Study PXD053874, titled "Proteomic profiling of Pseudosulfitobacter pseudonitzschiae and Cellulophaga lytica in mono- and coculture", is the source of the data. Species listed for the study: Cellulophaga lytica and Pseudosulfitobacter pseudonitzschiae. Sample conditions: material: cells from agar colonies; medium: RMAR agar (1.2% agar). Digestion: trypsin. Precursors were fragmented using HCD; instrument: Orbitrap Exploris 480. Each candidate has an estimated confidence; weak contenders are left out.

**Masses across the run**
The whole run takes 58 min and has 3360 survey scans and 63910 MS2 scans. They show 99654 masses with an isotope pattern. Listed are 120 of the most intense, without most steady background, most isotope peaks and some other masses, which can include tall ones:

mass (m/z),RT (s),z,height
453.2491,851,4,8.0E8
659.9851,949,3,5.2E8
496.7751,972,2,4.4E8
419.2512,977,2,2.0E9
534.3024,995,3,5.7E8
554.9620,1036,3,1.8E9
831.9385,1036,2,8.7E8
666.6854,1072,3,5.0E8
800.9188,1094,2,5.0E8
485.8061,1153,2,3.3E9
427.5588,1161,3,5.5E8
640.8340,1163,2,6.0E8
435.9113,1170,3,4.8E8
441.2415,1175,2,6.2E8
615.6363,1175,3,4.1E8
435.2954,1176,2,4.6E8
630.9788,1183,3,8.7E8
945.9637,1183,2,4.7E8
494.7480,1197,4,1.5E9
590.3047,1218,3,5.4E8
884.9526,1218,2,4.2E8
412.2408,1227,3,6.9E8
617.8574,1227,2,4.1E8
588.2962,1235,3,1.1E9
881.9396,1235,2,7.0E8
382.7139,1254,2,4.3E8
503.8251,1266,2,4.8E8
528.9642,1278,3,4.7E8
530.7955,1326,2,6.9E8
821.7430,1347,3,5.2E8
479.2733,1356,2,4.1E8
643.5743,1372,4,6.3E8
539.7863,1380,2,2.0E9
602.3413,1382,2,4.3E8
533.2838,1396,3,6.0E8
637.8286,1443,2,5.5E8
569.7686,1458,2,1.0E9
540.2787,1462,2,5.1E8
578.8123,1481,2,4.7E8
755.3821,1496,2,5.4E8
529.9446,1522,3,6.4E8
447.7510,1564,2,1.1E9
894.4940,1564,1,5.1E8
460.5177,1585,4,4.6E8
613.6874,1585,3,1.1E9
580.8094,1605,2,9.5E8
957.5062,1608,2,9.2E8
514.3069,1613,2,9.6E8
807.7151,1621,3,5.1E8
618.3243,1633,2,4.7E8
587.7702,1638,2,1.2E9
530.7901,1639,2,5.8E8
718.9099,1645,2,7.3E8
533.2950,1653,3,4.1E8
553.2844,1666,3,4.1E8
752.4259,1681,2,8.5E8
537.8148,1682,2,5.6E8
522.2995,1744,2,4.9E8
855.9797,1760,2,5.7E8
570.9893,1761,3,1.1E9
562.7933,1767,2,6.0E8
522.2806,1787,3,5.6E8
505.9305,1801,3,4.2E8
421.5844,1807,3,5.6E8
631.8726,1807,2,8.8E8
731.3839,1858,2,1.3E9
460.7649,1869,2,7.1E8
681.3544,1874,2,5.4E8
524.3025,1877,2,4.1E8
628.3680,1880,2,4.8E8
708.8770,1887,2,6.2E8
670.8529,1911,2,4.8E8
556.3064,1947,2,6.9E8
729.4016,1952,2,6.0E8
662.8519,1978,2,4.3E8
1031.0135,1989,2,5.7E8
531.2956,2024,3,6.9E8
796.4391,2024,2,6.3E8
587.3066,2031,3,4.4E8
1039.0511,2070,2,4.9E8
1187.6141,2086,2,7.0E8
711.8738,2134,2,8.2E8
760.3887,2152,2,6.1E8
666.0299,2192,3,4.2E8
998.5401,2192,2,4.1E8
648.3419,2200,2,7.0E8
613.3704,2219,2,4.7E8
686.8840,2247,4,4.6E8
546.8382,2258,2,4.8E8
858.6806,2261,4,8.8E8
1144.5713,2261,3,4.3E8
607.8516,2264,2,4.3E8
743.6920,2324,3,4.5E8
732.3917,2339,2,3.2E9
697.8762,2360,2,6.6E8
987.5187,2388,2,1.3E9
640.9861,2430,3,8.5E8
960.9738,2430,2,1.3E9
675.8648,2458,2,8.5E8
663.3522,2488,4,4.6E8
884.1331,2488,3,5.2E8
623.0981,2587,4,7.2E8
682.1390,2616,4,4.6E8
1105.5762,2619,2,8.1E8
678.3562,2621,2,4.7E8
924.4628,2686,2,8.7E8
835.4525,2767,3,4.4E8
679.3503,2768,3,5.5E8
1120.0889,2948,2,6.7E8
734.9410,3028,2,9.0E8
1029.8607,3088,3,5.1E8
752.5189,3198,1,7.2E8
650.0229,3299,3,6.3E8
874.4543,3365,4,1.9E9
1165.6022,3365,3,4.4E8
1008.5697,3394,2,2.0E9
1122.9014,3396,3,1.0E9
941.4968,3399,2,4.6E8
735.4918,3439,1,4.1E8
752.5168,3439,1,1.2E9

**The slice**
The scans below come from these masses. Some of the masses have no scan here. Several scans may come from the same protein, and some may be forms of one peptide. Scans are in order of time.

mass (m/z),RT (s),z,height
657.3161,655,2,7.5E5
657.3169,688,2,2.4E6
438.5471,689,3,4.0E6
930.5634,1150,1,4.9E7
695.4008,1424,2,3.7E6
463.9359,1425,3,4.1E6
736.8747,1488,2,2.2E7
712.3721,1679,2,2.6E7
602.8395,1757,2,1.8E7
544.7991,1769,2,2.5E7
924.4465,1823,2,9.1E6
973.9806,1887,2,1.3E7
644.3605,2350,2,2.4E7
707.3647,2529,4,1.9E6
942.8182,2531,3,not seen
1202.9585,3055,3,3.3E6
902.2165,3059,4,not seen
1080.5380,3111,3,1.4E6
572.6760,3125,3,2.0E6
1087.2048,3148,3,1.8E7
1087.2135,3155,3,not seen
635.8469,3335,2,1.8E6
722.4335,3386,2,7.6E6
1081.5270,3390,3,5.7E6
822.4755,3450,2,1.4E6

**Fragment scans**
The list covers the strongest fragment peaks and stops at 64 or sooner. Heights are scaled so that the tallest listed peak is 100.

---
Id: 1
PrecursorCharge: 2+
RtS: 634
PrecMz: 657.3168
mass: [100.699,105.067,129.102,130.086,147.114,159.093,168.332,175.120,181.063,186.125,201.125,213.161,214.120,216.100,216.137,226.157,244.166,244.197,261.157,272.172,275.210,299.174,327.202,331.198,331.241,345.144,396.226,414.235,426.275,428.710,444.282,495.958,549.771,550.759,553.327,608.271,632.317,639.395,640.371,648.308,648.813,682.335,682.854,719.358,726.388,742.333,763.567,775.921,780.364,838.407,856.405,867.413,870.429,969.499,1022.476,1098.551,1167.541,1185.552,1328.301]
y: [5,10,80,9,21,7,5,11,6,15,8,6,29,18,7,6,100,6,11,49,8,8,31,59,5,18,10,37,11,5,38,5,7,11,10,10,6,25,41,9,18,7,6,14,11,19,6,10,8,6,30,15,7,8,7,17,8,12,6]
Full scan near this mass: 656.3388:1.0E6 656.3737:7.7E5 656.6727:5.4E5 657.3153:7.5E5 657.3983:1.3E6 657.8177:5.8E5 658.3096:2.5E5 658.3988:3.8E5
Matches:
1. SQEIHSGQWNK (high, 99%)
Fragment matches: {"147.114": "y1 +K", "261.157": "y2 +N", "632.317": "y5 +GQW", "719.358": "y6 +S", "856.405": "y7 +H", "428.710": "y7(2+)", "969.499": "y8 +I", "1098.551": "y9 +E", "549.771": "y9(2+)", "216.100": "b2 +SQ", "345.144": "b3 +E", "867.413": "b8", "1167.541": "b10 +WN", "129.102": "y1-H2O", "130.086": "y1-NH3", "838.407": "y7-H2O", "648.308": "precursor-H2O(2+)", "648.813": "precursor-NH3(2+)", "159.093": "immonium W"}

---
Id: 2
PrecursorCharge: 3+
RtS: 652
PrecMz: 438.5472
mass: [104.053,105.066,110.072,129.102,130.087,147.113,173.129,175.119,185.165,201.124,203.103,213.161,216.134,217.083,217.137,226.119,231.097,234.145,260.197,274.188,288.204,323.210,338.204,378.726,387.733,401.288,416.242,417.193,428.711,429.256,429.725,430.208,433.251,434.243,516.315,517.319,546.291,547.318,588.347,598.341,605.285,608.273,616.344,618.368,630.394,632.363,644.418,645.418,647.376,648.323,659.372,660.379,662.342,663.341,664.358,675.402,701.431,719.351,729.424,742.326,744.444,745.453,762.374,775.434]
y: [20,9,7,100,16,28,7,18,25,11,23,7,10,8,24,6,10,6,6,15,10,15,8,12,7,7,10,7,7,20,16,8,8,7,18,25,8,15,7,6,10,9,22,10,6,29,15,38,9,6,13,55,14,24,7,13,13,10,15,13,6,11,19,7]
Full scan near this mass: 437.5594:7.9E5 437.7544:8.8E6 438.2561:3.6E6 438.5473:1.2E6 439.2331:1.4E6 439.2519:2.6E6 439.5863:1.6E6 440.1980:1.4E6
The same neutral mass as scan 1, in a different charge state and at about the same time. Recurring here: that scan's y1, y6 and y7(2+).
Matches:
1. SQEIHSGQWNK (fairly high, 90%)
Fragment matches: {"147.113": "y1 +K", "719.351": "y6", "428.711": "y7(2+) +H", "129.102": "y1-H2O", "130.087": "y1-NH3", "430.208": "y3-NH3", "605.285": "y10-NH3(2+)", "110.072": "immonium H"}

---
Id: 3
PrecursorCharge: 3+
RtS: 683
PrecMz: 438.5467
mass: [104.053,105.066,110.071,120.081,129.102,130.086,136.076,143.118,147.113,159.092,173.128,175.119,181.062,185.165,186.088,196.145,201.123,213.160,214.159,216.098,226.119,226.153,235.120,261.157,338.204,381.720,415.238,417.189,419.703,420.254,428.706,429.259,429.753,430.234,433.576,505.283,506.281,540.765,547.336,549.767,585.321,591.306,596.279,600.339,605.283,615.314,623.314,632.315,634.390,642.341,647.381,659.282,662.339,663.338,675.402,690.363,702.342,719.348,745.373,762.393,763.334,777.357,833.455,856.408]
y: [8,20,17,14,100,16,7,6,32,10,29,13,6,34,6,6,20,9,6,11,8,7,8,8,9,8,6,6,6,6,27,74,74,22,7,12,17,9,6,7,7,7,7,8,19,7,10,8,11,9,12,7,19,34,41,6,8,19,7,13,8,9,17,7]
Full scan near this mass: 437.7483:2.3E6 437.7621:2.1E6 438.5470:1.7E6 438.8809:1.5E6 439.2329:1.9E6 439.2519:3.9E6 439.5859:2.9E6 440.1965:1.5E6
The same neutral mass as scan 1, at another charge. Shared peaks include scan 1's b2, y1, y2, y5, y6, y7, y7(2+) and y9(2+).
Matches:
1. SQEIHSGQWNK (high, 99%)
Fragment matches: {"147.113": "y1 +K", "261.157": "y2 +N", "632.315": "y5 +GQW", "719.348": "y6 +S", "856.408": "y7 +H", "428.706": "y7(2+)", "549.767": "y9(2+) +EI", "216.098": "b2 +SQ", "129.102": "y1-H2O", "130.086": "y1-NH3", "419.703": "y7-H2O(2+)", "540.765": "y9-H2O(2+)", "605.283": "y10-NH3(2+)", "110.071": "immonium H", "159.092": "immonium W"}

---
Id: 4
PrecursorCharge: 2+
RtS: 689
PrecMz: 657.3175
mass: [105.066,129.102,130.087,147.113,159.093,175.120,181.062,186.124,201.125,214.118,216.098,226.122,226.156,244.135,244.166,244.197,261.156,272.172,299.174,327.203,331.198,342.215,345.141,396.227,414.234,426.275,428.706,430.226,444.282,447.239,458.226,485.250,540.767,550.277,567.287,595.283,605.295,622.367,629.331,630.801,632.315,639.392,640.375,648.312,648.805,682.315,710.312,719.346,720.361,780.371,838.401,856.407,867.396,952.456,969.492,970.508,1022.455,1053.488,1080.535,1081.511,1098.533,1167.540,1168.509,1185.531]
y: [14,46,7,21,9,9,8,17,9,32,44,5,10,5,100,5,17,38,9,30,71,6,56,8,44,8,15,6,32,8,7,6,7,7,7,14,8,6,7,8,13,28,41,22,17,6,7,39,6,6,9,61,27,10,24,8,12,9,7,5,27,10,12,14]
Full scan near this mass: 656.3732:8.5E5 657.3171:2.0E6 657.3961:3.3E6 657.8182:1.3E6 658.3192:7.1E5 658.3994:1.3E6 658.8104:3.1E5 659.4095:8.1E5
The same neutral mass as scan 2, in a different charge state. Shared peaks include scan 2's y1, y6 and y7(2+).
Matches:
1. SQEIHSGQWNK (high, 99%)
Fragment matches: {"147.113": "y1 +K", "261.156": "y2 +N", "447.239": "y3 +W", "632.315": "y5 +GQ", "719.346": "y6 +S", "856.407": "y7 +H", "428.706": "y7(2+)", "969.492": "y8 +I", "485.250": "y8(2+)", "1098.533": "y9 +E", "216.098": "b2 +SQ", "345.141": "b3 +E", "458.226": "b4 +I", "595.283": "b5 +H", "682.315": "b6 +S", "867.396": "b8 +GQ", "1053.488": "b9 +W", "129.102": "y1-H2O", "130.087": "y1-NH3", "838.401": "y7-H2O", "952.456": "y8-NH3", "1080.535": "y9-H2O", "1081.511": "y9-NH3", "540.767": "y9-H2O(2+)", "567.287": "a5", "648.312": "precursor-H2O(2+)", "648.805": "precursor-NH3(2+)", "159.093": "immonium W"}

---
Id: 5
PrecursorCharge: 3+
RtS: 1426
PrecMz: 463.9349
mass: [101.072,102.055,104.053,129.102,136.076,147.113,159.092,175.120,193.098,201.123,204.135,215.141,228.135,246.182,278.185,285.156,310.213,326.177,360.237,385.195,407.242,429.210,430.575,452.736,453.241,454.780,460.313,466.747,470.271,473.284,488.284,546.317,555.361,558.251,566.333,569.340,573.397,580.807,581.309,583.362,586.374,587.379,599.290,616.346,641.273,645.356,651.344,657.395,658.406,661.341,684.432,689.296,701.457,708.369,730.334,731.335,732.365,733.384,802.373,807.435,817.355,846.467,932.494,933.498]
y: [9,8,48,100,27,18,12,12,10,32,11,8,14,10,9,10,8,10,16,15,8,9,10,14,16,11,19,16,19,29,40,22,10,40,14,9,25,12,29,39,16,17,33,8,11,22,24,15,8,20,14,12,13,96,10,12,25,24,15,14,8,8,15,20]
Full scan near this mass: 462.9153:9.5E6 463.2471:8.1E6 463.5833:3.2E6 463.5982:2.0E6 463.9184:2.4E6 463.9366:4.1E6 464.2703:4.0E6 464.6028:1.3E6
Matches:
1. GKNLGIVGYGNIGK (high, 99%)
Fragment matches: {"147.113": "y1 +K", "204.135": "y2 +G", "488.284": "y5 +GNI", "651.344": "y6 +Y", "326.177": "y6(2+)", "708.369": "y7 +G", "807.435": "y8 +V", "470.271": "b5", "583.362": "b6 +I", "129.102": "y1-H2O", "453.241": "b5-NH3", "566.333": "b6-NH3", "555.361": "a6", "285.156": "internal-NLG", "136.076": "immonium Y"}
Probably co-isolated: RNNVDMALNIAR/3 at m/z 462.92, with y1 175.120, b3 385.195, y4 473.284, b5 599.290, b6 730.334

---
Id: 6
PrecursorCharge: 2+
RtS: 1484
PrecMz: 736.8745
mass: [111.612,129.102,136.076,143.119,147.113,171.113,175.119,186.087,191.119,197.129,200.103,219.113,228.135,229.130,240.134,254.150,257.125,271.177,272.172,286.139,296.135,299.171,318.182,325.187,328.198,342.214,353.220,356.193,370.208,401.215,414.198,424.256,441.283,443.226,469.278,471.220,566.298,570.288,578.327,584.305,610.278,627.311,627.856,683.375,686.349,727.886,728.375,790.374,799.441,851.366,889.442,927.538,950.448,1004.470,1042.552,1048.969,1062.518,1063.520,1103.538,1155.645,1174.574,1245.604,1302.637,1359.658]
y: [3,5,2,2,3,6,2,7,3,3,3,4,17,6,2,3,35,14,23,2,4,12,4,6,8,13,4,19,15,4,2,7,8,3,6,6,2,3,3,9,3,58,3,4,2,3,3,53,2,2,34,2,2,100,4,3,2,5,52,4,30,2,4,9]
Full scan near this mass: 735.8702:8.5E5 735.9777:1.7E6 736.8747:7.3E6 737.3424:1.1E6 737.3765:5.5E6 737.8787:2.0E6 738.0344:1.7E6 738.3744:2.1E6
Matches:
1. IGGAAVDVYPEEPR (high, 99%)
Fragment matches: {"175.119": "y1 +R", "272.172": "y2 +P", "401.215": "y3 +E", "627.311": "y5 +PE", "790.374": "y6 +Y", "889.442": "y7 +V", "1004.470": "y8 +D", "1103.538": "y9 +V", "1174.574": "y10 +A", "1245.604": "y11 +A", "1302.637": "y12 +G", "1359.658": "y13 +G", "171.113": "b2 +IG", "228.135": "b3 +G", "299.171": "b4 +A", "370.208": "b5 +A", "469.278": "b6 +V", "584.305": "b7 +D", "683.375": "b8 +V", "610.278": "y5-NH3", "566.298": "b7-H2O", "143.119": "a2", "271.177": "a4", "342.214": "a5", "441.283": "a6", "186.087": "internal-GGA", "200.103": "internal-GAA", "257.125": "internal-GGAA", "286.139": "internal-AVD", "136.076": "immonium Y"}

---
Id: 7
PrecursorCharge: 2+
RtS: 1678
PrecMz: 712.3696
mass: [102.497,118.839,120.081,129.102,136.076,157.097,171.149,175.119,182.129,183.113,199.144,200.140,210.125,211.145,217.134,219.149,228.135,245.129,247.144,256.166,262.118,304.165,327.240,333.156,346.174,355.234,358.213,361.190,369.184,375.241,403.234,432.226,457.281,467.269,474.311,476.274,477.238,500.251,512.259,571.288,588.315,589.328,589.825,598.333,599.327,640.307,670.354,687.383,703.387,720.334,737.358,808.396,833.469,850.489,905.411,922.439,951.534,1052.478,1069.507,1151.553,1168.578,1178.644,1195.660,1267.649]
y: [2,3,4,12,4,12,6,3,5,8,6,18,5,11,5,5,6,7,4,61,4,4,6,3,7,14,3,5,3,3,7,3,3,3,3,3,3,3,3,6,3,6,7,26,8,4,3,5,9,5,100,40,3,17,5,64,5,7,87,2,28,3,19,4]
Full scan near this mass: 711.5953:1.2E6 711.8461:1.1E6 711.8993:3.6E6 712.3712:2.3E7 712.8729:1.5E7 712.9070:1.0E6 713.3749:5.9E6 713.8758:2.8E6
Matches:
1. GVVVFNAPYSNTR (high, 99%)
Fragment matches: {"175.119": "y1 +R", "477.238": "y4 +SNT", "640.307": "y5 +Y", "737.358": "y6 +P", "369.184": "y6(2+)", "808.396": "y7 +A", "922.439": "y8 +N", "1069.507": "y9 +F", "1168.578": "y10 +V", "1267.649": "y11 +V", "157.097": "b2 +GV", "256.166": "b3 +V", "355.234": "b4 +V", "687.383": "b7 +FNA", "720.334": "y6-NH3", "905.411": "y8-NH3", "1052.478": "y9-NH3", "1151.553": "y10-NH3", "598.333": "b6-H2O", "670.354": "b7-NH3", "129.102": "a2", "327.240": "a4", "171.149": "internal-VV-CO", "199.144": "internal-VV", "219.149": "internal-VF-CO", "247.144": "internal-VF", "262.118": "internal-FN", "333.156": "internal-FNA", "361.190": "internal-VFN", "432.226": "internal-VFNA", "120.081": "immonium F", "136.076": "immonium Y"}

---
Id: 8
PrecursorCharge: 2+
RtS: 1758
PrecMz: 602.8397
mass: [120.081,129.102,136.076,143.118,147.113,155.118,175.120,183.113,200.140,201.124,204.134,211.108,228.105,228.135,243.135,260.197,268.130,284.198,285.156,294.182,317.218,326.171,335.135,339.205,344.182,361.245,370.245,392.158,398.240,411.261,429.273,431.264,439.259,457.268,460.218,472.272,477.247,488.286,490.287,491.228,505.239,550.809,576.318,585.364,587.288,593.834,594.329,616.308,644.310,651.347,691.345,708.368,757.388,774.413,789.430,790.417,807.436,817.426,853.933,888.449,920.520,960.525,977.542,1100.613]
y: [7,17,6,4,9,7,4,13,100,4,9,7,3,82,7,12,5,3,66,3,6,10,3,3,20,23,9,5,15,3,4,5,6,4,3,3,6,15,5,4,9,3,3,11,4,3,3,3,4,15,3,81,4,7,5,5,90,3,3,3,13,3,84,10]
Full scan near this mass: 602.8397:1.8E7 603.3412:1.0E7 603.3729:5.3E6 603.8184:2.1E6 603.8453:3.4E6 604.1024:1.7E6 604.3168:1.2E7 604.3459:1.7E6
Relative to scan 5, this peptide measures about 185.12 Da lighter. Shared peaks include that scan's y1, y2, y5, y6, y7 and y8. Moved by the same mass: that scan's b5 to 285.156 (b3 here), b6 to 398.240 (b4 here).
Matches:
1. NLGIVGYGNIGK (high, 99%)
Fragment matches: {"147.113": "y1 +K", "204.134": "y2 +G", "317.218": "y3 +I", "431.264": "y4 +N", "488.286": "y5 +G", "651.347": "y6 +Y", "708.368": "y7 +G", "807.436": "y8 +V", "920.520": "y9 +I", "977.542": "y10 +G", "228.135": "b2 +NL", "285.156": "b3 +G", "398.240": "b4 +I", "774.413": "b8", "888.449": "b9 +N", "129.102": "y1-H2O", "691.345": "y7-NH3", "790.417": "y8-NH3", "211.108": "b2-NH3", "268.130": "b3-NH3", "757.388": "b8-NH3", "200.140": "a2", "370.245": "a4", "593.834": "precursor-H2O(2+)", "594.329": "precursor-NH3(2+)", "284.198": "internal-LGI", "335.135": "internal-YGN", "392.158": "internal-GYGN", "136.076": "immonium Y"}

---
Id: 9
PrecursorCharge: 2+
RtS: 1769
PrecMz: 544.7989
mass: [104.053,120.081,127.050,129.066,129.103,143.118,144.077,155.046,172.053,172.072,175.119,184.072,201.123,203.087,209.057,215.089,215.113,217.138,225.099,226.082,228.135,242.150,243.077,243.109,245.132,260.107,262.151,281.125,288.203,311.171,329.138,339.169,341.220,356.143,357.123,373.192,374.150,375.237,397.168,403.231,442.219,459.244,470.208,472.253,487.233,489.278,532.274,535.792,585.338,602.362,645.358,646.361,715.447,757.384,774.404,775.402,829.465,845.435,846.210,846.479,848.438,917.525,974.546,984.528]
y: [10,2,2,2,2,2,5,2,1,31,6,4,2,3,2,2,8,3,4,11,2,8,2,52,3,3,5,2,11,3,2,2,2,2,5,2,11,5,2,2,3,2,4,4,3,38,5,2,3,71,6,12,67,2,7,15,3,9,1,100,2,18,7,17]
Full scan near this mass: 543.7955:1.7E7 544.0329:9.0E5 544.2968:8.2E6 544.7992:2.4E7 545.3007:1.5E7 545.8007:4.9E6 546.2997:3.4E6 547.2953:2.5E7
Matches:
1. NGAMLINLSR (high, 99%)
Fragment matches: {"175.119": "y1 +R", "262.151": "y2 +S", "375.237": "y3 +L", "489.278": "y4 +N", "602.362": "y5 +I", "715.447": "y6 +L", "846.479": "y7 +M", "917.525": "y8 +A", "974.546": "y9 +G", "172.072": "b2 +NG", "243.109": "b3 +A", "374.150": "b4 +M", "487.233": "b5 +L", "472.253": "y4-NH3", "585.338": "y5-NH3", "829.465": "y7-NH3", "155.046": "b2-NH3", "225.099": "b3-H2O", "226.082": "b3-NH3", "356.143": "b4-H2O", "357.123": "b4-NH3", "470.208": "b5-NH3", "144.077": "a2", "215.113": "a3", "535.792": "precursor-H2O(2+)", "129.066": "internal-GA", "201.123": "internal-LS", "203.087": "internal-AM", "217.138": "internal-ML-CO", "228.135": "internal-IN", "245.132": "internal-ML", "260.107": "internal-GAM", "341.220": "internal-LIN", "373.192": "internal-GAML", "104.053": "immonium M"}

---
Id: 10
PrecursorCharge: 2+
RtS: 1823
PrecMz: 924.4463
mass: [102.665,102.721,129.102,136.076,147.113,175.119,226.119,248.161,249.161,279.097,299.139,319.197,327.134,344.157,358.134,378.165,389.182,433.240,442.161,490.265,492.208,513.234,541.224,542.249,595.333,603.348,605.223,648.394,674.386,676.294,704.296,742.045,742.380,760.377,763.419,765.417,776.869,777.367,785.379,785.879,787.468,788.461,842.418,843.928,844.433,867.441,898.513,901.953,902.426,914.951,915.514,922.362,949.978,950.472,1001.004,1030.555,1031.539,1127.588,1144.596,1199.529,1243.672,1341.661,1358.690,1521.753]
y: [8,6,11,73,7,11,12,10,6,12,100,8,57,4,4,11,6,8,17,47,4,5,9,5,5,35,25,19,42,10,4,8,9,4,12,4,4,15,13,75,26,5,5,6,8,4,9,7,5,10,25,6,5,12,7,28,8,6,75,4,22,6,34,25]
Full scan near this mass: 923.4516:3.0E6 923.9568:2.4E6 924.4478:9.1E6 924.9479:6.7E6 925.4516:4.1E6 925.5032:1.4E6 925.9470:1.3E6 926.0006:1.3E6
Matches:
1. YYYDVNDQLALGNATK (high, 99%)
Fragment matches: {"147.113": "y1 +K", "248.161": "y2 +T", "319.197": "y3 +A", "433.240": "y4 +N", "490.265": "y5 +G", "603.348": "y6 +L", "674.386": "y7 +A", "787.468": "y8 +L", "915.514": "y9 +Q", "1030.555": "y10 +D", "1144.596": "y11 +N", "1243.672": "y12 +V", "1358.690": "y13 +D", "1521.753": "y14 +Y", "327.134": "b2 +YY", "605.223": "b4 +YD", "704.296": "b5 +V", "129.102": "y1-H2O", "898.513": "y9-NH3", "1341.661": "y13-NH3", "299.139": "a2", "676.294": "a5", "279.097": "internal-YD", "344.157": "internal-GNAT", "358.134": "internal-NDQ", "378.165": "internal-YDV", "442.161": "internal-YYD", "492.208": "internal-YDVN", "136.076": "immonium Y"}

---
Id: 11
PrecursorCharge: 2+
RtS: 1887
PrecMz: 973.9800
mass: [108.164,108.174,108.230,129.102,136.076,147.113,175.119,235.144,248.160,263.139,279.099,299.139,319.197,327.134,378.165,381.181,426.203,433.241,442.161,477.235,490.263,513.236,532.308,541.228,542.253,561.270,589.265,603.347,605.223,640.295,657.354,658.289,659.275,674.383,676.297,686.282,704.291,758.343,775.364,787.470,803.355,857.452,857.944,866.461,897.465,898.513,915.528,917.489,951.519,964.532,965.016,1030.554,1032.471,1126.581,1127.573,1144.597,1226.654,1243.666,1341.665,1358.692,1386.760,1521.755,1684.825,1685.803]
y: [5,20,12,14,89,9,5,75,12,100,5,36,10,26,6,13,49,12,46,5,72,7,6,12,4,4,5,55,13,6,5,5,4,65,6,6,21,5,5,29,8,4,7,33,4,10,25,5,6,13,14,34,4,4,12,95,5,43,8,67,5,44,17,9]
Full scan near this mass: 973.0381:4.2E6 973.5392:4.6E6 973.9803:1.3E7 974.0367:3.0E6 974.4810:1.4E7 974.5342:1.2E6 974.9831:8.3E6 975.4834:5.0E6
Relative to scan 10, the neutral mass is about 99.07 Da heavier. Recurring here: that scan's y7, y8, y9, y10, y11, y12, y13 and y14. Shifted by that mass: scan 10's b2 to 426.203 (b3 here), b4 to 704.291 (b5 here), b5 to 803.355 (b6 here).
Matches:
1. VYYYDVNDQLALGNATK (high, 99%)
Fragment matches: {"147.113": "y1 +K", "248.160": "y2 +T", "319.197": "y3 +A", "433.241": "y4 +N", "490.263": "y5 +G", "603.347": "y6 +L", "674.383": "y7 +A", "787.470": "y8 +L", "915.528": "y9 +Q", "1030.554": "y10 +D", "1144.597": "y11 +N", "1243.666": "y12 +V", "1358.692": "y13 +D", "1521.755": "y14 +Y", "1684.825": "y15 +Y", "263.139": "b2 +VY", "426.203": "b3 +Y", "589.265": "b4 +Y", "704.291": "b5 +D", "803.355": "b6 +V", "129.102": "y1-H2O", "657.354": "y7-NH3", "1126.581": "y11-H2O", "1127.573": "y11-NH3", "1341.665": "y13-NH3", "686.282": "b5-H2O", "235.144": "a2", "561.270": "a4", "676.297": "a5", "775.364": "a6", "279.099": "internal-YD", "299.139": "internal-YY-CO", "327.134": "internal-YY", "378.165": "internal-YDV", "442.161": "internal-YYD", "541.228": "internal-YYDV", "605.223": "internal-YYYD", "136.076": "immonium Y"}

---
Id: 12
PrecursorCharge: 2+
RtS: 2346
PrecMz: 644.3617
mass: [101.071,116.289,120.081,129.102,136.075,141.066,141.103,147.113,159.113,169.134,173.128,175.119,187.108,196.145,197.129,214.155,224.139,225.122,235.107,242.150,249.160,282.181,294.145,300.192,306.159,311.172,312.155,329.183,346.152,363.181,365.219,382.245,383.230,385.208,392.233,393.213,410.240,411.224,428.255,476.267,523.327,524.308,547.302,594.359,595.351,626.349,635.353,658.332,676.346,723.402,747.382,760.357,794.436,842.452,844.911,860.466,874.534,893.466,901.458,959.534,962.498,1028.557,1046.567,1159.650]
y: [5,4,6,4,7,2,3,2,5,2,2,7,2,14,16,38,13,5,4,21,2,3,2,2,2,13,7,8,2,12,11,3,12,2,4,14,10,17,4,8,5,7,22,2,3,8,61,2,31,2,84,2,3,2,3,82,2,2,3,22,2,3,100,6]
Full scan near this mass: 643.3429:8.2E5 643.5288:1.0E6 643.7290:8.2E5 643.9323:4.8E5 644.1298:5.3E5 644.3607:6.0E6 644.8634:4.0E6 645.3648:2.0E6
Matches:
1. QLSVLAEAIGMR (high, 99%)
Fragment matches: {"175.119": "y1 +R", "306.159": "y2 +M", "363.181": "y3 +G", "476.267": "y4 +I", "547.302": "y5 +A", "676.346": "y6 +E", "747.382": "y7 +A", "860.466": "y8 +L", "959.534": "y9 +V", "1046.567": "y10 +S", "1159.650": "y11 +L", "242.150": "b2 +QL", "329.183": "b3 +S", "428.255": "b4 +V", "346.152": "y3-NH3", "658.332": "y6-H2O", "842.452": "y8-H2O", "1028.557": "y10-H2O", "224.139": "b2-H2O", "225.122": "b2-NH3", "311.172": "b3-H2O", "312.155": "b3-NH3", "410.240": "b4-H2O", "411.224": "b4-NH3", "523.327": "b5-H2O", "524.308": "b5-NH3", "594.359": "b6-H2O", "595.351": "b6-NH3", "723.402": "b7-H2O", "794.436": "b8-H2O", "101.071": "a1", "214.155": "a2", "635.353": "precursor-H2O(2+)", "159.113": "internal-SV-CO", "187.108": "internal-SV", "282.181": "internal-LSV-H2O", "300.192": "internal-LSV", "385.208": "internal-LAEA"}

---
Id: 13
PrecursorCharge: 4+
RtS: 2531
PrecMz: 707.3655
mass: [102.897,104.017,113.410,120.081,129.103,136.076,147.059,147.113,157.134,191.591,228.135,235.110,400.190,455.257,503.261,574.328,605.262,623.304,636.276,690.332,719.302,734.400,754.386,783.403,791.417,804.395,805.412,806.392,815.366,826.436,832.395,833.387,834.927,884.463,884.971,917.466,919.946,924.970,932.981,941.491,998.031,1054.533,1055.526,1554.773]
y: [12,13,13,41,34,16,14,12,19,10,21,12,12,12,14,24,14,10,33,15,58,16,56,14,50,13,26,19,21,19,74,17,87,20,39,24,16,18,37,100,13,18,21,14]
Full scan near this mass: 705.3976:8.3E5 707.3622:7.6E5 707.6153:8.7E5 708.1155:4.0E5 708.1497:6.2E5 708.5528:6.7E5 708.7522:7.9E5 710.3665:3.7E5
Matches:
1. C[+71.0371]STLENLLNVSDVVTLHIDDNKANK (fairly high, 90%)
Fragment matches: {"147.113": "y1 +K", "574.328": "y5", "804.395": "y7 +DD", "917.466": "y8 +I", "1054.533": "y9 +H", "791.417": "y14(2+)", "834.927": "y15(2+) +S", "884.463": "y16(2+) +V", "941.491": "y17(2+) +N", "998.031": "y18(2+) +L", "605.262": "b5", "719.302": "b6 +N", "832.395": "b7 +L", "129.103": "y1-H2O", "932.981": "y17-NH3(2+)", "815.366": "b7-NH3", "147.059": "a1", "228.135": "internal-NL", "884.971": "y16(2+) 13C"}

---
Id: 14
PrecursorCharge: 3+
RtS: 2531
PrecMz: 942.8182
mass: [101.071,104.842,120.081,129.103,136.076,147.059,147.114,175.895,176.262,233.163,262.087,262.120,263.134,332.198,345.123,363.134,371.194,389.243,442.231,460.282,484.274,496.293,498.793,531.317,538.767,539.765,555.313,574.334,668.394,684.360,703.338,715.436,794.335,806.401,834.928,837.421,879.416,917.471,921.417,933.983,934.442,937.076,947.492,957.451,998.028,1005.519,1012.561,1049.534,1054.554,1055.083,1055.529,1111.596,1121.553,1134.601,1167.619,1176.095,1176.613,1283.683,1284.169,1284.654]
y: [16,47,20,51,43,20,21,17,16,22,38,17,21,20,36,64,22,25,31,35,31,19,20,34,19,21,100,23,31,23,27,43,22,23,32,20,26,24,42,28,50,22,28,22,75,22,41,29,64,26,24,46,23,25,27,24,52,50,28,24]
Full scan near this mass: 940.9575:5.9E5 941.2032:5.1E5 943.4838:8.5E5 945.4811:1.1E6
Same neutral mass as scan 13, at another charge and at about the same time. Shared peaks include scan 13's y1, y5, y8, y15(2+) and y18(2+).
Matches:
1. C[+71.0371]STLENLLNVSDVVTLHIDDNKANK (fairly high, 90%)
Fragment matches: {"147.114": "y1 +K", "332.198": "y3 +AN", "460.282": "y4 +K", "574.334": "y5 +N", "917.471": "y8 +IDD", "1167.619": "y10 +LH", "684.360": "y12(2+) +VT", "834.928": "y15(2+) +SDV", "998.028": "y18(2+) +LNV", "1054.554": "y19(2+) +L", "1111.596": "y20(2+) +N", "1176.095": "y21(2+) +E", "262.087": "b2 +C[+71.0371]S", "363.134": "b3 +T", "129.103": "y1-H2O", "345.123": "b3-H2O", "147.059": "a1"}

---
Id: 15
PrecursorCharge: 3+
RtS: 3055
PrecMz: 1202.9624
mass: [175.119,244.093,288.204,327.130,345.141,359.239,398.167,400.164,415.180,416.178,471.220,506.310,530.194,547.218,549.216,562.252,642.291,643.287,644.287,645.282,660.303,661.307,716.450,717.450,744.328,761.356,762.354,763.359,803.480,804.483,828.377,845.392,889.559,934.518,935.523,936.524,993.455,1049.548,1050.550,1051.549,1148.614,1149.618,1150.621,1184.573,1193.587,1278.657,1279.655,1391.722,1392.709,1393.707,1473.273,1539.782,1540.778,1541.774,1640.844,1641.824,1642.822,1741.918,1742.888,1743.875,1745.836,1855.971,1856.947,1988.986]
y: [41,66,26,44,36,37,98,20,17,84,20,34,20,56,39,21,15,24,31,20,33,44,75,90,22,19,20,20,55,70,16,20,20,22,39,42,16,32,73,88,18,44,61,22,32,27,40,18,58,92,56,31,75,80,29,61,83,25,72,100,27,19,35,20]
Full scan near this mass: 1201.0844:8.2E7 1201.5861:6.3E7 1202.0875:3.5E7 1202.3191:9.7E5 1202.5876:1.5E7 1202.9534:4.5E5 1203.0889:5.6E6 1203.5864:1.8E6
Matches:
1. DIADFVPNKIMEYINSGNTVDAVNFPSIRLPR picked at isotope +1 (low, 60%)
Fragment matches: {"175.119": "y1 +R", "1473.273": "y26(2+)", "415.180": "b4", "562.252": "b5 +F"}

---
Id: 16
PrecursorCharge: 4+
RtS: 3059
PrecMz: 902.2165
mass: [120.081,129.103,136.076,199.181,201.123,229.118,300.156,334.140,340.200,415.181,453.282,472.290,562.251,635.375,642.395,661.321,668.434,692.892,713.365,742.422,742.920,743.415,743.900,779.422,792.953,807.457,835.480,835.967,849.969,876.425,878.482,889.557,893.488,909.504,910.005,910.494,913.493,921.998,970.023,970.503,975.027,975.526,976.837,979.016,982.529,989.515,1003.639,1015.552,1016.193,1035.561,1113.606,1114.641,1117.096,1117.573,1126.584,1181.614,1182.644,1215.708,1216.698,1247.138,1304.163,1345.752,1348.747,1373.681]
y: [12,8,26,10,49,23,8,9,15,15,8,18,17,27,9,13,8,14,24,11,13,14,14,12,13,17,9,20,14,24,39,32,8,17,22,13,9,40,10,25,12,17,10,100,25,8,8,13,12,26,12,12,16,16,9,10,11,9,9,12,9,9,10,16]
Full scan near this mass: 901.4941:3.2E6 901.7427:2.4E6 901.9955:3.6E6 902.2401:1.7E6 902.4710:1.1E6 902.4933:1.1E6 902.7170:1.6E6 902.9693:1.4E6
Matches:
1. DIADFVPNKIMEYINSGNTVDAVNFPSIRLPR (high, 99%)
Fragment matches: {"635.375": "y11(2+)", "692.892": "y12(2+) +D", "742.422": "y13(2+) +V", "792.953": "y14(2+) +T", "849.969": "y15(2+) +N", "878.482": "y16(2+) +G", "921.998": "y17(2+) +S", "979.016": "y18(2+) +N", "1035.561": "y19(2+) +I", "1117.096": "y20(2+) +Y", "1181.614": "y21(2+) +E", "1247.138": "y22(2+) +M", "982.529": "y26(3+)", "1015.552": "y27(3+) +V", "1126.584": "y30(3+) +ADF", "229.118": "b2 +DI", "300.156": "b3 +A", "415.181": "b4 +D", "562.251": "b5 +F", "661.321": "b6 +V", "1113.606": "b10", "1373.681": "b12 +ME", "913.493": "y17-NH3(2+)", "970.023": "y18-H2O(2+)", "970.503": "y18-NH3(2+)", "201.123": "a2", "334.140": "internal-ADF", "340.200": "internal-PNK", "453.282": "internal-PNKI", "713.365": "internal-PNKIME", "120.081": "immonium F", "136.076": "immonium Y", "742.920": "y13(2+) 13C", "743.415": "y13(2+) 13C2"}

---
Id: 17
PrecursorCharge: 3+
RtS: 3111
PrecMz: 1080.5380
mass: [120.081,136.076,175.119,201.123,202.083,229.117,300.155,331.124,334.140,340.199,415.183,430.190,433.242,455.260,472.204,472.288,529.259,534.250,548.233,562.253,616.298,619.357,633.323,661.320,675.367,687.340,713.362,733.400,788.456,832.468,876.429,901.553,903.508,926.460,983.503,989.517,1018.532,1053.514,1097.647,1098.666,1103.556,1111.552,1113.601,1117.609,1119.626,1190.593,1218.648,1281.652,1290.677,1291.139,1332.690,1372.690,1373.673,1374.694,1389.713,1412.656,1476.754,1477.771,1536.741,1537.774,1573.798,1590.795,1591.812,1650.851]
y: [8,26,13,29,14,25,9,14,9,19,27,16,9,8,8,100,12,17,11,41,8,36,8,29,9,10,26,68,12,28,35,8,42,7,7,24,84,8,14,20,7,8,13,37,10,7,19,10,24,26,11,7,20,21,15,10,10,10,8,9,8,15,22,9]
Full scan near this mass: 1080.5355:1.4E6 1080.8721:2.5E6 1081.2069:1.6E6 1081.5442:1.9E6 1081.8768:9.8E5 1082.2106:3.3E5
Against scan 16, this peptide measures about 366.24 Da lighter. Recurring here: scan 16's b2, b3, b4, b5, b6, b10 and b12.
Matches:
1. DIADFVPNKIMEYINSGNTVDAVNFPSIR (high, 99%)
Fragment matches: {"175.119": "y1 +R", "472.288": "y4 +PSI", "619.357": "y5 +F", "733.400": "y6 +N", "832.468": "y7 +V", "903.508": "y8 +A", "1018.532": "y9 +D", "1117.609": "y10 +V", "1218.648": "y11 +T", "1332.690": "y12 +N", "1389.713": "y13 +G", "1476.754": "y14 +S", "1590.795": "y15 +N", "229.117": "b2 +DI", "300.155": "b3 +A", "415.183": "b4 +D", "562.253": "b5 +F", "661.320": "b6 +V", "1113.601": "b10", "1373.673": "b12 +ME", "687.340": "b12(2+)", "1536.741": "b13 +Y", "1111.552": "b20(2+)", "455.260": "y4-NH3", "1372.690": "y13-NH3", "201.123": "a2", "633.323": "a6", "334.140": "internal-ADF", "340.199": "internal-PNK", "713.362": "internal-PNKIME", "120.081": "immonium F", "136.076": "immonium Y", "1591.812": "y15 13C"}
Probably co-isolated: SNEVVISPLNEDLITLDSSDPVILIEGQTK/3 at m/z 1080.24, with b2 202.083, b3 331.124, y4 433.242, b5 529.259, y6 675.367, y7 788.456

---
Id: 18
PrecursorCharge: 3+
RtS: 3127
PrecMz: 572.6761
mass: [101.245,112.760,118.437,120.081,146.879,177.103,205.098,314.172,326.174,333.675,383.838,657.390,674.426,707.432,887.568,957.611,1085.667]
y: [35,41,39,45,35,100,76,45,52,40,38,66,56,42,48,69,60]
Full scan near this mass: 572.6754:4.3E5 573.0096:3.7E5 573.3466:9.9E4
Matches:
1. GFVVDIQALVAALKSGK (fairly high, 90%)
Fragment matches: {"674.426": "y7", "957.611": "y10 +ALV", "1085.667": "y11 +Q", "657.390": "y13(2+) +DI", "205.098": "b2 +GF", "177.103": "a2", "314.172": "internal-VVD", "120.081": "immonium F"}

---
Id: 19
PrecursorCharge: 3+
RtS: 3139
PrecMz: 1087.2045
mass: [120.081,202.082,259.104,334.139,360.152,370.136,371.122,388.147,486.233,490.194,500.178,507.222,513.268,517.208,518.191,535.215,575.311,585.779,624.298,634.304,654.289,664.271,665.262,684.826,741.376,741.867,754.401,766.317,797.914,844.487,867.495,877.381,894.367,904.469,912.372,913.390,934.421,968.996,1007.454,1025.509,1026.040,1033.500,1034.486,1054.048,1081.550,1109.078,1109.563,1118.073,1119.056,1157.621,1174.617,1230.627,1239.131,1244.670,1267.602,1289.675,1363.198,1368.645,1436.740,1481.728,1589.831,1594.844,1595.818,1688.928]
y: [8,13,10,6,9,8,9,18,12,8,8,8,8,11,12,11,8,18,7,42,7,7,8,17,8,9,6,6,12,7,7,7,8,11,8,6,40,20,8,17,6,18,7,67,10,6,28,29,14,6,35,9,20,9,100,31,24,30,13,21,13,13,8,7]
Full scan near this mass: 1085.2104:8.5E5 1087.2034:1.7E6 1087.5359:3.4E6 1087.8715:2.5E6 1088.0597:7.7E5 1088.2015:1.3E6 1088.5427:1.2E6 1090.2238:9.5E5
Matches:
1. SNGEFFTELQGLENVILTPHVGGSTEEAQR (high, 99%)
Fragment matches: {"934.421": "y9", "1033.500": "y10 +V", "585.779": "y11(2+) +H", "1267.602": "y12 +P", "634.304": "y12(2+)", "1368.645": "y13 +T", "684.826": "y13(2+)", "1481.728": "y14 +L", "741.376": "y14(2+)", "797.914": "y15(2+) +I", "904.469": "y17(2+) +NV", "968.996": "y18(2+) +E", "1054.048": "y20(2+) +GL", "1118.073": "y21(2+) +Q", "1174.617": "y22(2+) +L", "1239.131": "y23(2+) +E", "1289.675": "y24(2+) +T", "1363.198": "y25(2+) +F", "1436.740": "y26(2+) +F", "202.082": "b2 +SN", "259.104": "b3 +G", "388.147": "b4 +E", "535.215": "b5 +F", "912.372": "b8 +FTE", "486.233": "y4-NH3", "1109.078": "y21-H2O(2+)", "1109.563": "y21-NH3(2+)", "1230.627": "y23-NH3(2+)", "370.136": "b4-H2O", "371.122": "b4-NH3", "517.208": "b5-H2O", "518.191": "b5-NH3", "664.271": "b6-H2O", "665.262": "b6-NH3", "894.367": "b8-H2O", "1007.454": "b9-H2O", "360.152": "a4", "507.222": "a5", "334.139": "internal-GEF", "120.081": "immonium F"}

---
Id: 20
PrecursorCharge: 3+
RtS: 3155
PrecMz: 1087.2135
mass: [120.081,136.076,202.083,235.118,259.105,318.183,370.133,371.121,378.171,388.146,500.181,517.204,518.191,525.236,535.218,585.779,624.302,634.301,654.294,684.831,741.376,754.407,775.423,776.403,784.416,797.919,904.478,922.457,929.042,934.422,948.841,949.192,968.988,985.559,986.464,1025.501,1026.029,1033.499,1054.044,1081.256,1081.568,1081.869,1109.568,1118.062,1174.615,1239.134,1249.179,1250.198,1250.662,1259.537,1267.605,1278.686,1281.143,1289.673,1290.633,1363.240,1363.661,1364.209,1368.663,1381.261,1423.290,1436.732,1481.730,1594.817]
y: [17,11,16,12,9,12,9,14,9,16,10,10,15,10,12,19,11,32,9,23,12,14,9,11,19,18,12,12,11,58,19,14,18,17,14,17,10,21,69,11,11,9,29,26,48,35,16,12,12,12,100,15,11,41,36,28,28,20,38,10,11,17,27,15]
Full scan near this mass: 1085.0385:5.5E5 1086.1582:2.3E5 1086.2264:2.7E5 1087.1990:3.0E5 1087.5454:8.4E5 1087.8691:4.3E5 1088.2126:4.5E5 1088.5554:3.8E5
Same precursor as scan 19 and at about the same time. Shared peaks include scan 19's y17(2+), y18(2+), y20(2+), y21(2+), y22(2+), y23(2+), y24(2+) and y26(2+).
Matches:
1. SNGEFFTELQGLENVILTPHVGGSTEEAQR (fairly high, 90%)
Fragment matches: {"934.422": "y9", "1033.499": "y10 +V", "585.779": "y11(2+) +H", "1267.605": "y12 +P", "634.301": "y12(2+)", "1368.663": "y13 +T", "684.831": "y13(2+)", "1481.730": "y14 +L", "741.376": "y14(2+)", "1594.817": "y15 +I", "797.919": "y15(2+)", "904.478": "y17(2+) +NV", "968.988": "y18(2+) +E", "1054.044": "y20(2+) +GL", "1118.062": "y21(2+) +Q", "1174.615": "y22(2+) +L", "1239.134": "y23(2+) +E", "1289.673": "y24(2+) +T", "1436.732": "y26(2+) +FF", "202.083": "b2 +SN", "259.105": "b3 +G", "388.146": "b4 +E", "535.218": "b5 +F", "1109.568": "y21-NH3(2+)", "1281.143": "y24-NH3(2+)", "370.133": "b4-H2O", "371.121": "b4-NH3", "517.204": "b5-H2O", "518.191": "b5-NH3", "235.118": "internal-PH", "525.236": "internal-EFFT", "120.081": "immonium F"}

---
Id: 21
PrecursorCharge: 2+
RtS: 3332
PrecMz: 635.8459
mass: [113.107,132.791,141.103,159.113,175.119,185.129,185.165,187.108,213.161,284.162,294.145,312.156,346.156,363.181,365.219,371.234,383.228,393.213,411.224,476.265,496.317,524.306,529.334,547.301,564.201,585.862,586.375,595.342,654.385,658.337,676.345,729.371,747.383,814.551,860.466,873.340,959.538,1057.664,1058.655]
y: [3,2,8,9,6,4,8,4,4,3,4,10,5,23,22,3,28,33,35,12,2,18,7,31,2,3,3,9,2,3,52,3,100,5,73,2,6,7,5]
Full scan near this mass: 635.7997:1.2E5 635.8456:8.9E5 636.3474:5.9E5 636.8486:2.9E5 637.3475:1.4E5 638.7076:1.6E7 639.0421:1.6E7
Relative to scan 12, this peptide measures about 17.03 Da lighter. Shared peaks include that scan's y1, y3, y4, y5, y6, y7, y8 and y9. Moved by the same mass: that scan's b3 to 312.156, b4 to 411.224.
Matches:
1. (-17.03)-QLSVLAEAIGMR (high, 99%)
Fragment matches: {"175.119": "y1 +R", "363.181": "y3 +GM", "476.265": "y4 +I", "547.301": "y5 +A", "676.345": "y6 +E", "747.383": "y7 +A", "860.466": "y8 +L", "959.538": "y9 +V", "312.156": "b3 +(-17.03)-QLS", "411.224": "b4 +V", "524.306": "b5 +L", "595.342": "b6 +A", "346.156": "y3-NH3", "658.337": "y6-H2O", "729.371": "y7-H2O", "294.145": "b3-H2O", "393.213": "b4-H2O", "284.162": "a3", "383.228": "a4", "496.317": "a5", "159.113": "internal-SV-CO", "185.129": "internal-LA", "185.165": "internal-VL-CO", "187.108": "internal-SV", "213.161": "internal-VL"}

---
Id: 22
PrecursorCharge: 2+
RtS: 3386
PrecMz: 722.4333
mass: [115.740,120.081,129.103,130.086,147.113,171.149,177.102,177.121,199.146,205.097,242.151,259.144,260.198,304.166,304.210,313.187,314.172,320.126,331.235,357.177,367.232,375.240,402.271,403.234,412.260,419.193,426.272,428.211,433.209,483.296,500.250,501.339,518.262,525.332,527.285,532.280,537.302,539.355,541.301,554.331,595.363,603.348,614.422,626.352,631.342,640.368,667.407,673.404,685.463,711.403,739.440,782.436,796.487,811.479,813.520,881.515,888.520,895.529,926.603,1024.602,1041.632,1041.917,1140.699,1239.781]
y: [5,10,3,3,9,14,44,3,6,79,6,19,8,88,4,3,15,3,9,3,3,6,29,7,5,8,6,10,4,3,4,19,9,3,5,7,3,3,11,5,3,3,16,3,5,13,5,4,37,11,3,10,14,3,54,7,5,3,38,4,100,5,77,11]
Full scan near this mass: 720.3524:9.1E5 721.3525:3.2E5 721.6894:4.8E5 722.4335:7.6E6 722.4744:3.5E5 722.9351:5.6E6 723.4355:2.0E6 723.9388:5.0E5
Against scan 18, the neutral mass is about 272.15 Da lighter. The peaks in common include scan 18's b2. Moved by the same mass: scan 18's y7 to 402.271 (y4 here), y10 to 685.463 (y7 here), y11 to 813.520 (y8 here).
Matches:
1. GFVVDIQALVAALK (high, 99%)
Fragment matches: {"147.113": "y1 +K", "260.198": "y2 +L", "331.235": "y3 +A", "402.271": "y4 +A", "501.339": "y5 +V", "614.422": "y6 +L", "685.463": "y7 +A", "813.520": "y8 +Q", "926.603": "y9 +I", "1041.632": "y10 +D", "1140.699": "y11 +V", "205.097": "b2 +GF", "304.166": "b3 +V", "403.234": "b4 +V", "518.262": "b5 +D", "631.342": "b6 +I", "129.103": "y1-H2O", "130.086": "y1-NH3", "796.487": "y8-NH3", "500.250": "b5-H2O", "177.102": "a2", "375.240": "a4", "603.348": "a6", "171.149": "internal-VV-CO", "199.146": "internal-VV", "242.151": "internal-IQ", "313.187": "internal-IQA", "314.172": "internal-VVD", "357.177": "internal-DIQ", "426.272": "internal-IQAL", "428.211": "internal-DIQA", "120.081": "immonium F"}

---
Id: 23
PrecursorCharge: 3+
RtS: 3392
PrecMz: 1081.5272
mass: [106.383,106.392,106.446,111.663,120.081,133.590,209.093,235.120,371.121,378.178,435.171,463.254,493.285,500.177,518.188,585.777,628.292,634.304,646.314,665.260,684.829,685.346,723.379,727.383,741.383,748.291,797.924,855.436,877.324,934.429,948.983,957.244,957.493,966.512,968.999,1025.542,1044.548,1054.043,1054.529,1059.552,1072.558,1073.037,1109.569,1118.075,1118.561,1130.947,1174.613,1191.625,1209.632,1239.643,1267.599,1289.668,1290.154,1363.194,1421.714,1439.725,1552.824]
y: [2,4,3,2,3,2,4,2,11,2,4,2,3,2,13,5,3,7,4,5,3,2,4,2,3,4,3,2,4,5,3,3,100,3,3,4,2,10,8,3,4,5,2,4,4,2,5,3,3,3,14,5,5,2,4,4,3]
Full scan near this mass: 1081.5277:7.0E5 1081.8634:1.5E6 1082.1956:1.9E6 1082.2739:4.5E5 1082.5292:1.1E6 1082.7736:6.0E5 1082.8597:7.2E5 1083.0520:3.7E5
Matches:
1. SN(-17.03)GEFFTELQGLENVILTPHVGGSTEEAQR (very low, 35%)
Fragment matches: {"934.429": "y9", "585.777": "y11(2+) +HV", "1267.599": "y12 +P", "634.304": "y12(2+)", "684.829": "y13(2+) +T", "741.383": "y14(2+) +L", "797.924": "y15(2+) +I", "968.999": "y18(2+) +ENV", "1025.542": "y19(2+) +L", "1054.043": "y20(2+) +G", "1118.075": "y21(2+) +Q", "1174.613": "y22(2+) +L", "1289.668": "y24(2+) +TE", "1363.194": "y25(2+) +F", "371.121": "b4", "518.188": "b5 +F", "665.260": "b6 +F", "1109.569": "y21-NH3(2+)", "500.177": "b5-H2O", "748.291": "b7-H2O", "877.324": "b8-H2O", "120.081": "immonium F"}

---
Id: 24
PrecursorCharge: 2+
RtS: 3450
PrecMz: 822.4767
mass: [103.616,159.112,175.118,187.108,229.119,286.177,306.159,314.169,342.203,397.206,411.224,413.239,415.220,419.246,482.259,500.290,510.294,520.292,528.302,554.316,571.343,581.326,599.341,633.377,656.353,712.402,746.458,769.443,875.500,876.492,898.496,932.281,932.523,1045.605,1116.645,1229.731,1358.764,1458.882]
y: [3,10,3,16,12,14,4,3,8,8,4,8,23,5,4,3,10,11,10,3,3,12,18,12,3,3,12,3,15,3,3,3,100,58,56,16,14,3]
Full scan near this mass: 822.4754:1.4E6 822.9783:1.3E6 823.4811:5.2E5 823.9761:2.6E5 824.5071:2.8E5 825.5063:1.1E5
Matches:
1. SVVELAIGEIITLMR (high, 99%)
Fragment matches: {"175.118": "y1 +R", "306.159": "y2 +M", "419.246": "y3 +L", "520.292": "y4 +T", "633.377": "y5 +I", "746.458": "y6 +I", "875.500": "y7 +E", "932.523": "y8 +G", "1045.605": "y9 +I", "1116.645": "y10 +A", "1229.731": "y11 +L", "1358.764": "y12 +E", "187.108": "b2 +SV", "286.177": "b3 +V", "415.220": "b4 +E", "528.302": "b5 +L", "599.341": "b6 +A", "769.443": "b8 +IG", "898.496": "b9 +E", "397.206": "b4-H2O", "510.294": "b5-H2O", "581.326": "b6-H2O", "159.112": "a2", "571.343": "a6", "229.119": "internal-VE", "314.169": "internal-ELA", "342.203": "internal-VEL", "413.239": "internal-VELA"}

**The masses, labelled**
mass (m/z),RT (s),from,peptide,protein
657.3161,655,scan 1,SQEIHSGQWNK,D-3-phosphoglycerate dehydrogenase (F0RHP6)
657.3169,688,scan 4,SQEIHSGQWNK,D-3-phosphoglycerate dehydrogenase (F0RHP6)
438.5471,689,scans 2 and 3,SQEIHSGQWNK,D-3-phosphoglycerate dehydrogenase (F0RHP6)
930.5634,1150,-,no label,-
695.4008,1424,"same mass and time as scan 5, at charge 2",GKNLGIVGYGNIGK,D-3-phosphoglycerate dehydrogenase (F0RHP6)
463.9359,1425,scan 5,GKNLGIVGYGNIGK,D-3-phosphoglycerate dehydrogenase (F0RHP6)
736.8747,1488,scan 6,IGGAAVDVYPEEPR,D-3-phosphoglycerate dehydrogenase (F0RHP6)
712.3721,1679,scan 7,GVVVFNAPYSNTR,D-3-phosphoglycerate dehydrogenase (F0RHP6)
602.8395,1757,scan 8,NLGIVGYGNIGK,D-3-phosphoglycerate dehydrogenase (F0RHP6)
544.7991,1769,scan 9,NGAMLINLSR,D-3-phosphoglycerate dehydrogenase (F0RHP6)
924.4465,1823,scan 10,YYYDVNDQLALGNATK,D-3-phosphoglycerate dehydrogenase (F0RHP6)
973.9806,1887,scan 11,VYYYDVNDQLALGNATK,D-3-phosphoglycerate dehydrogenase (F0RHP6)
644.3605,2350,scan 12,QLSVLAEAIGMR,D-3-phosphoglycerate dehydrogenase (F0RHP6)
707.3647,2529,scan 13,C[+71.0371]STLENLLNVSDVVTLHIDDNKANK,D-3-phosphoglycerate dehydrogenase (F0RHP6)
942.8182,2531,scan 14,C[+71.0371]STLENLLNVSDVVTLHIDDNKANK,D-3-phosphoglycerate dehydrogenase (F0RHP6)
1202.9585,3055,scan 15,DIADFVPNKIMEYINSGNTVDAVNFPSIRLPR picked at isotope +1 (uncertain),"D-3-phosphoglycerate dehydrogenase (F0RHP6), if the peptide is right"
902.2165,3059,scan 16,DIADFVPNKIMEYINSGNTVDAVNFPSIRLPR,D-3-phosphoglycerate dehydrogenase (F0RHP6)
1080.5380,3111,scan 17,DIADFVPNKIMEYINSGNTVDAVNFPSIR,D-3-phosphoglycerate dehydrogenase (F0RHP6)
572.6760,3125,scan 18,GFVVDIQALVAALKSGK,D-3-phosphoglycerate dehydrogenase (F0RHP6)
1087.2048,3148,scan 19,SNGEFFTELQGLENVILTPHVGGSTEEAQR,D-3-phosphoglycerate dehydrogenase (F0RHP6)
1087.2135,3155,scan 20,SNGEFFTELQGLENVILTPHVGGSTEEAQR,D-3-phosphoglycerate dehydrogenase (F0RHP6)
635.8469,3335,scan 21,(-17.03)-QLSVLAEAIGMR,D-3-phosphoglycerate dehydrogenase (F0RHP6)
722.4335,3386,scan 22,GFVVDIQALVAALK,D-3-phosphoglycerate dehydrogenase (F0RHP6)
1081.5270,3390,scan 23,SN(-17.03)GEFFTELQGLENVILTPHVGGSTEEAQR (only a guess),"D-3-phosphoglycerate dehydrogenase (F0RHP6), if the peptide is right"
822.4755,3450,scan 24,SVVELAIGEIITLMR,D-3-phosphoglycerate dehydrogenase (F0RHP6)

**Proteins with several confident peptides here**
- Scans 1, 2, 3, 4, 5, 6, 7, 8, 9, 10, 11, 12, 13, 14, 16, 17, 18, 19, 20, 21, 22 and 24: 16 peptides of D-3-phosphoglycerate dehydrogenase (Celly_0320, F0RHP6). These scans cover residues 320-347, 353-363, 373-440 and 453-555 of its 630 residues. Scans 15 and 23 may belong here too.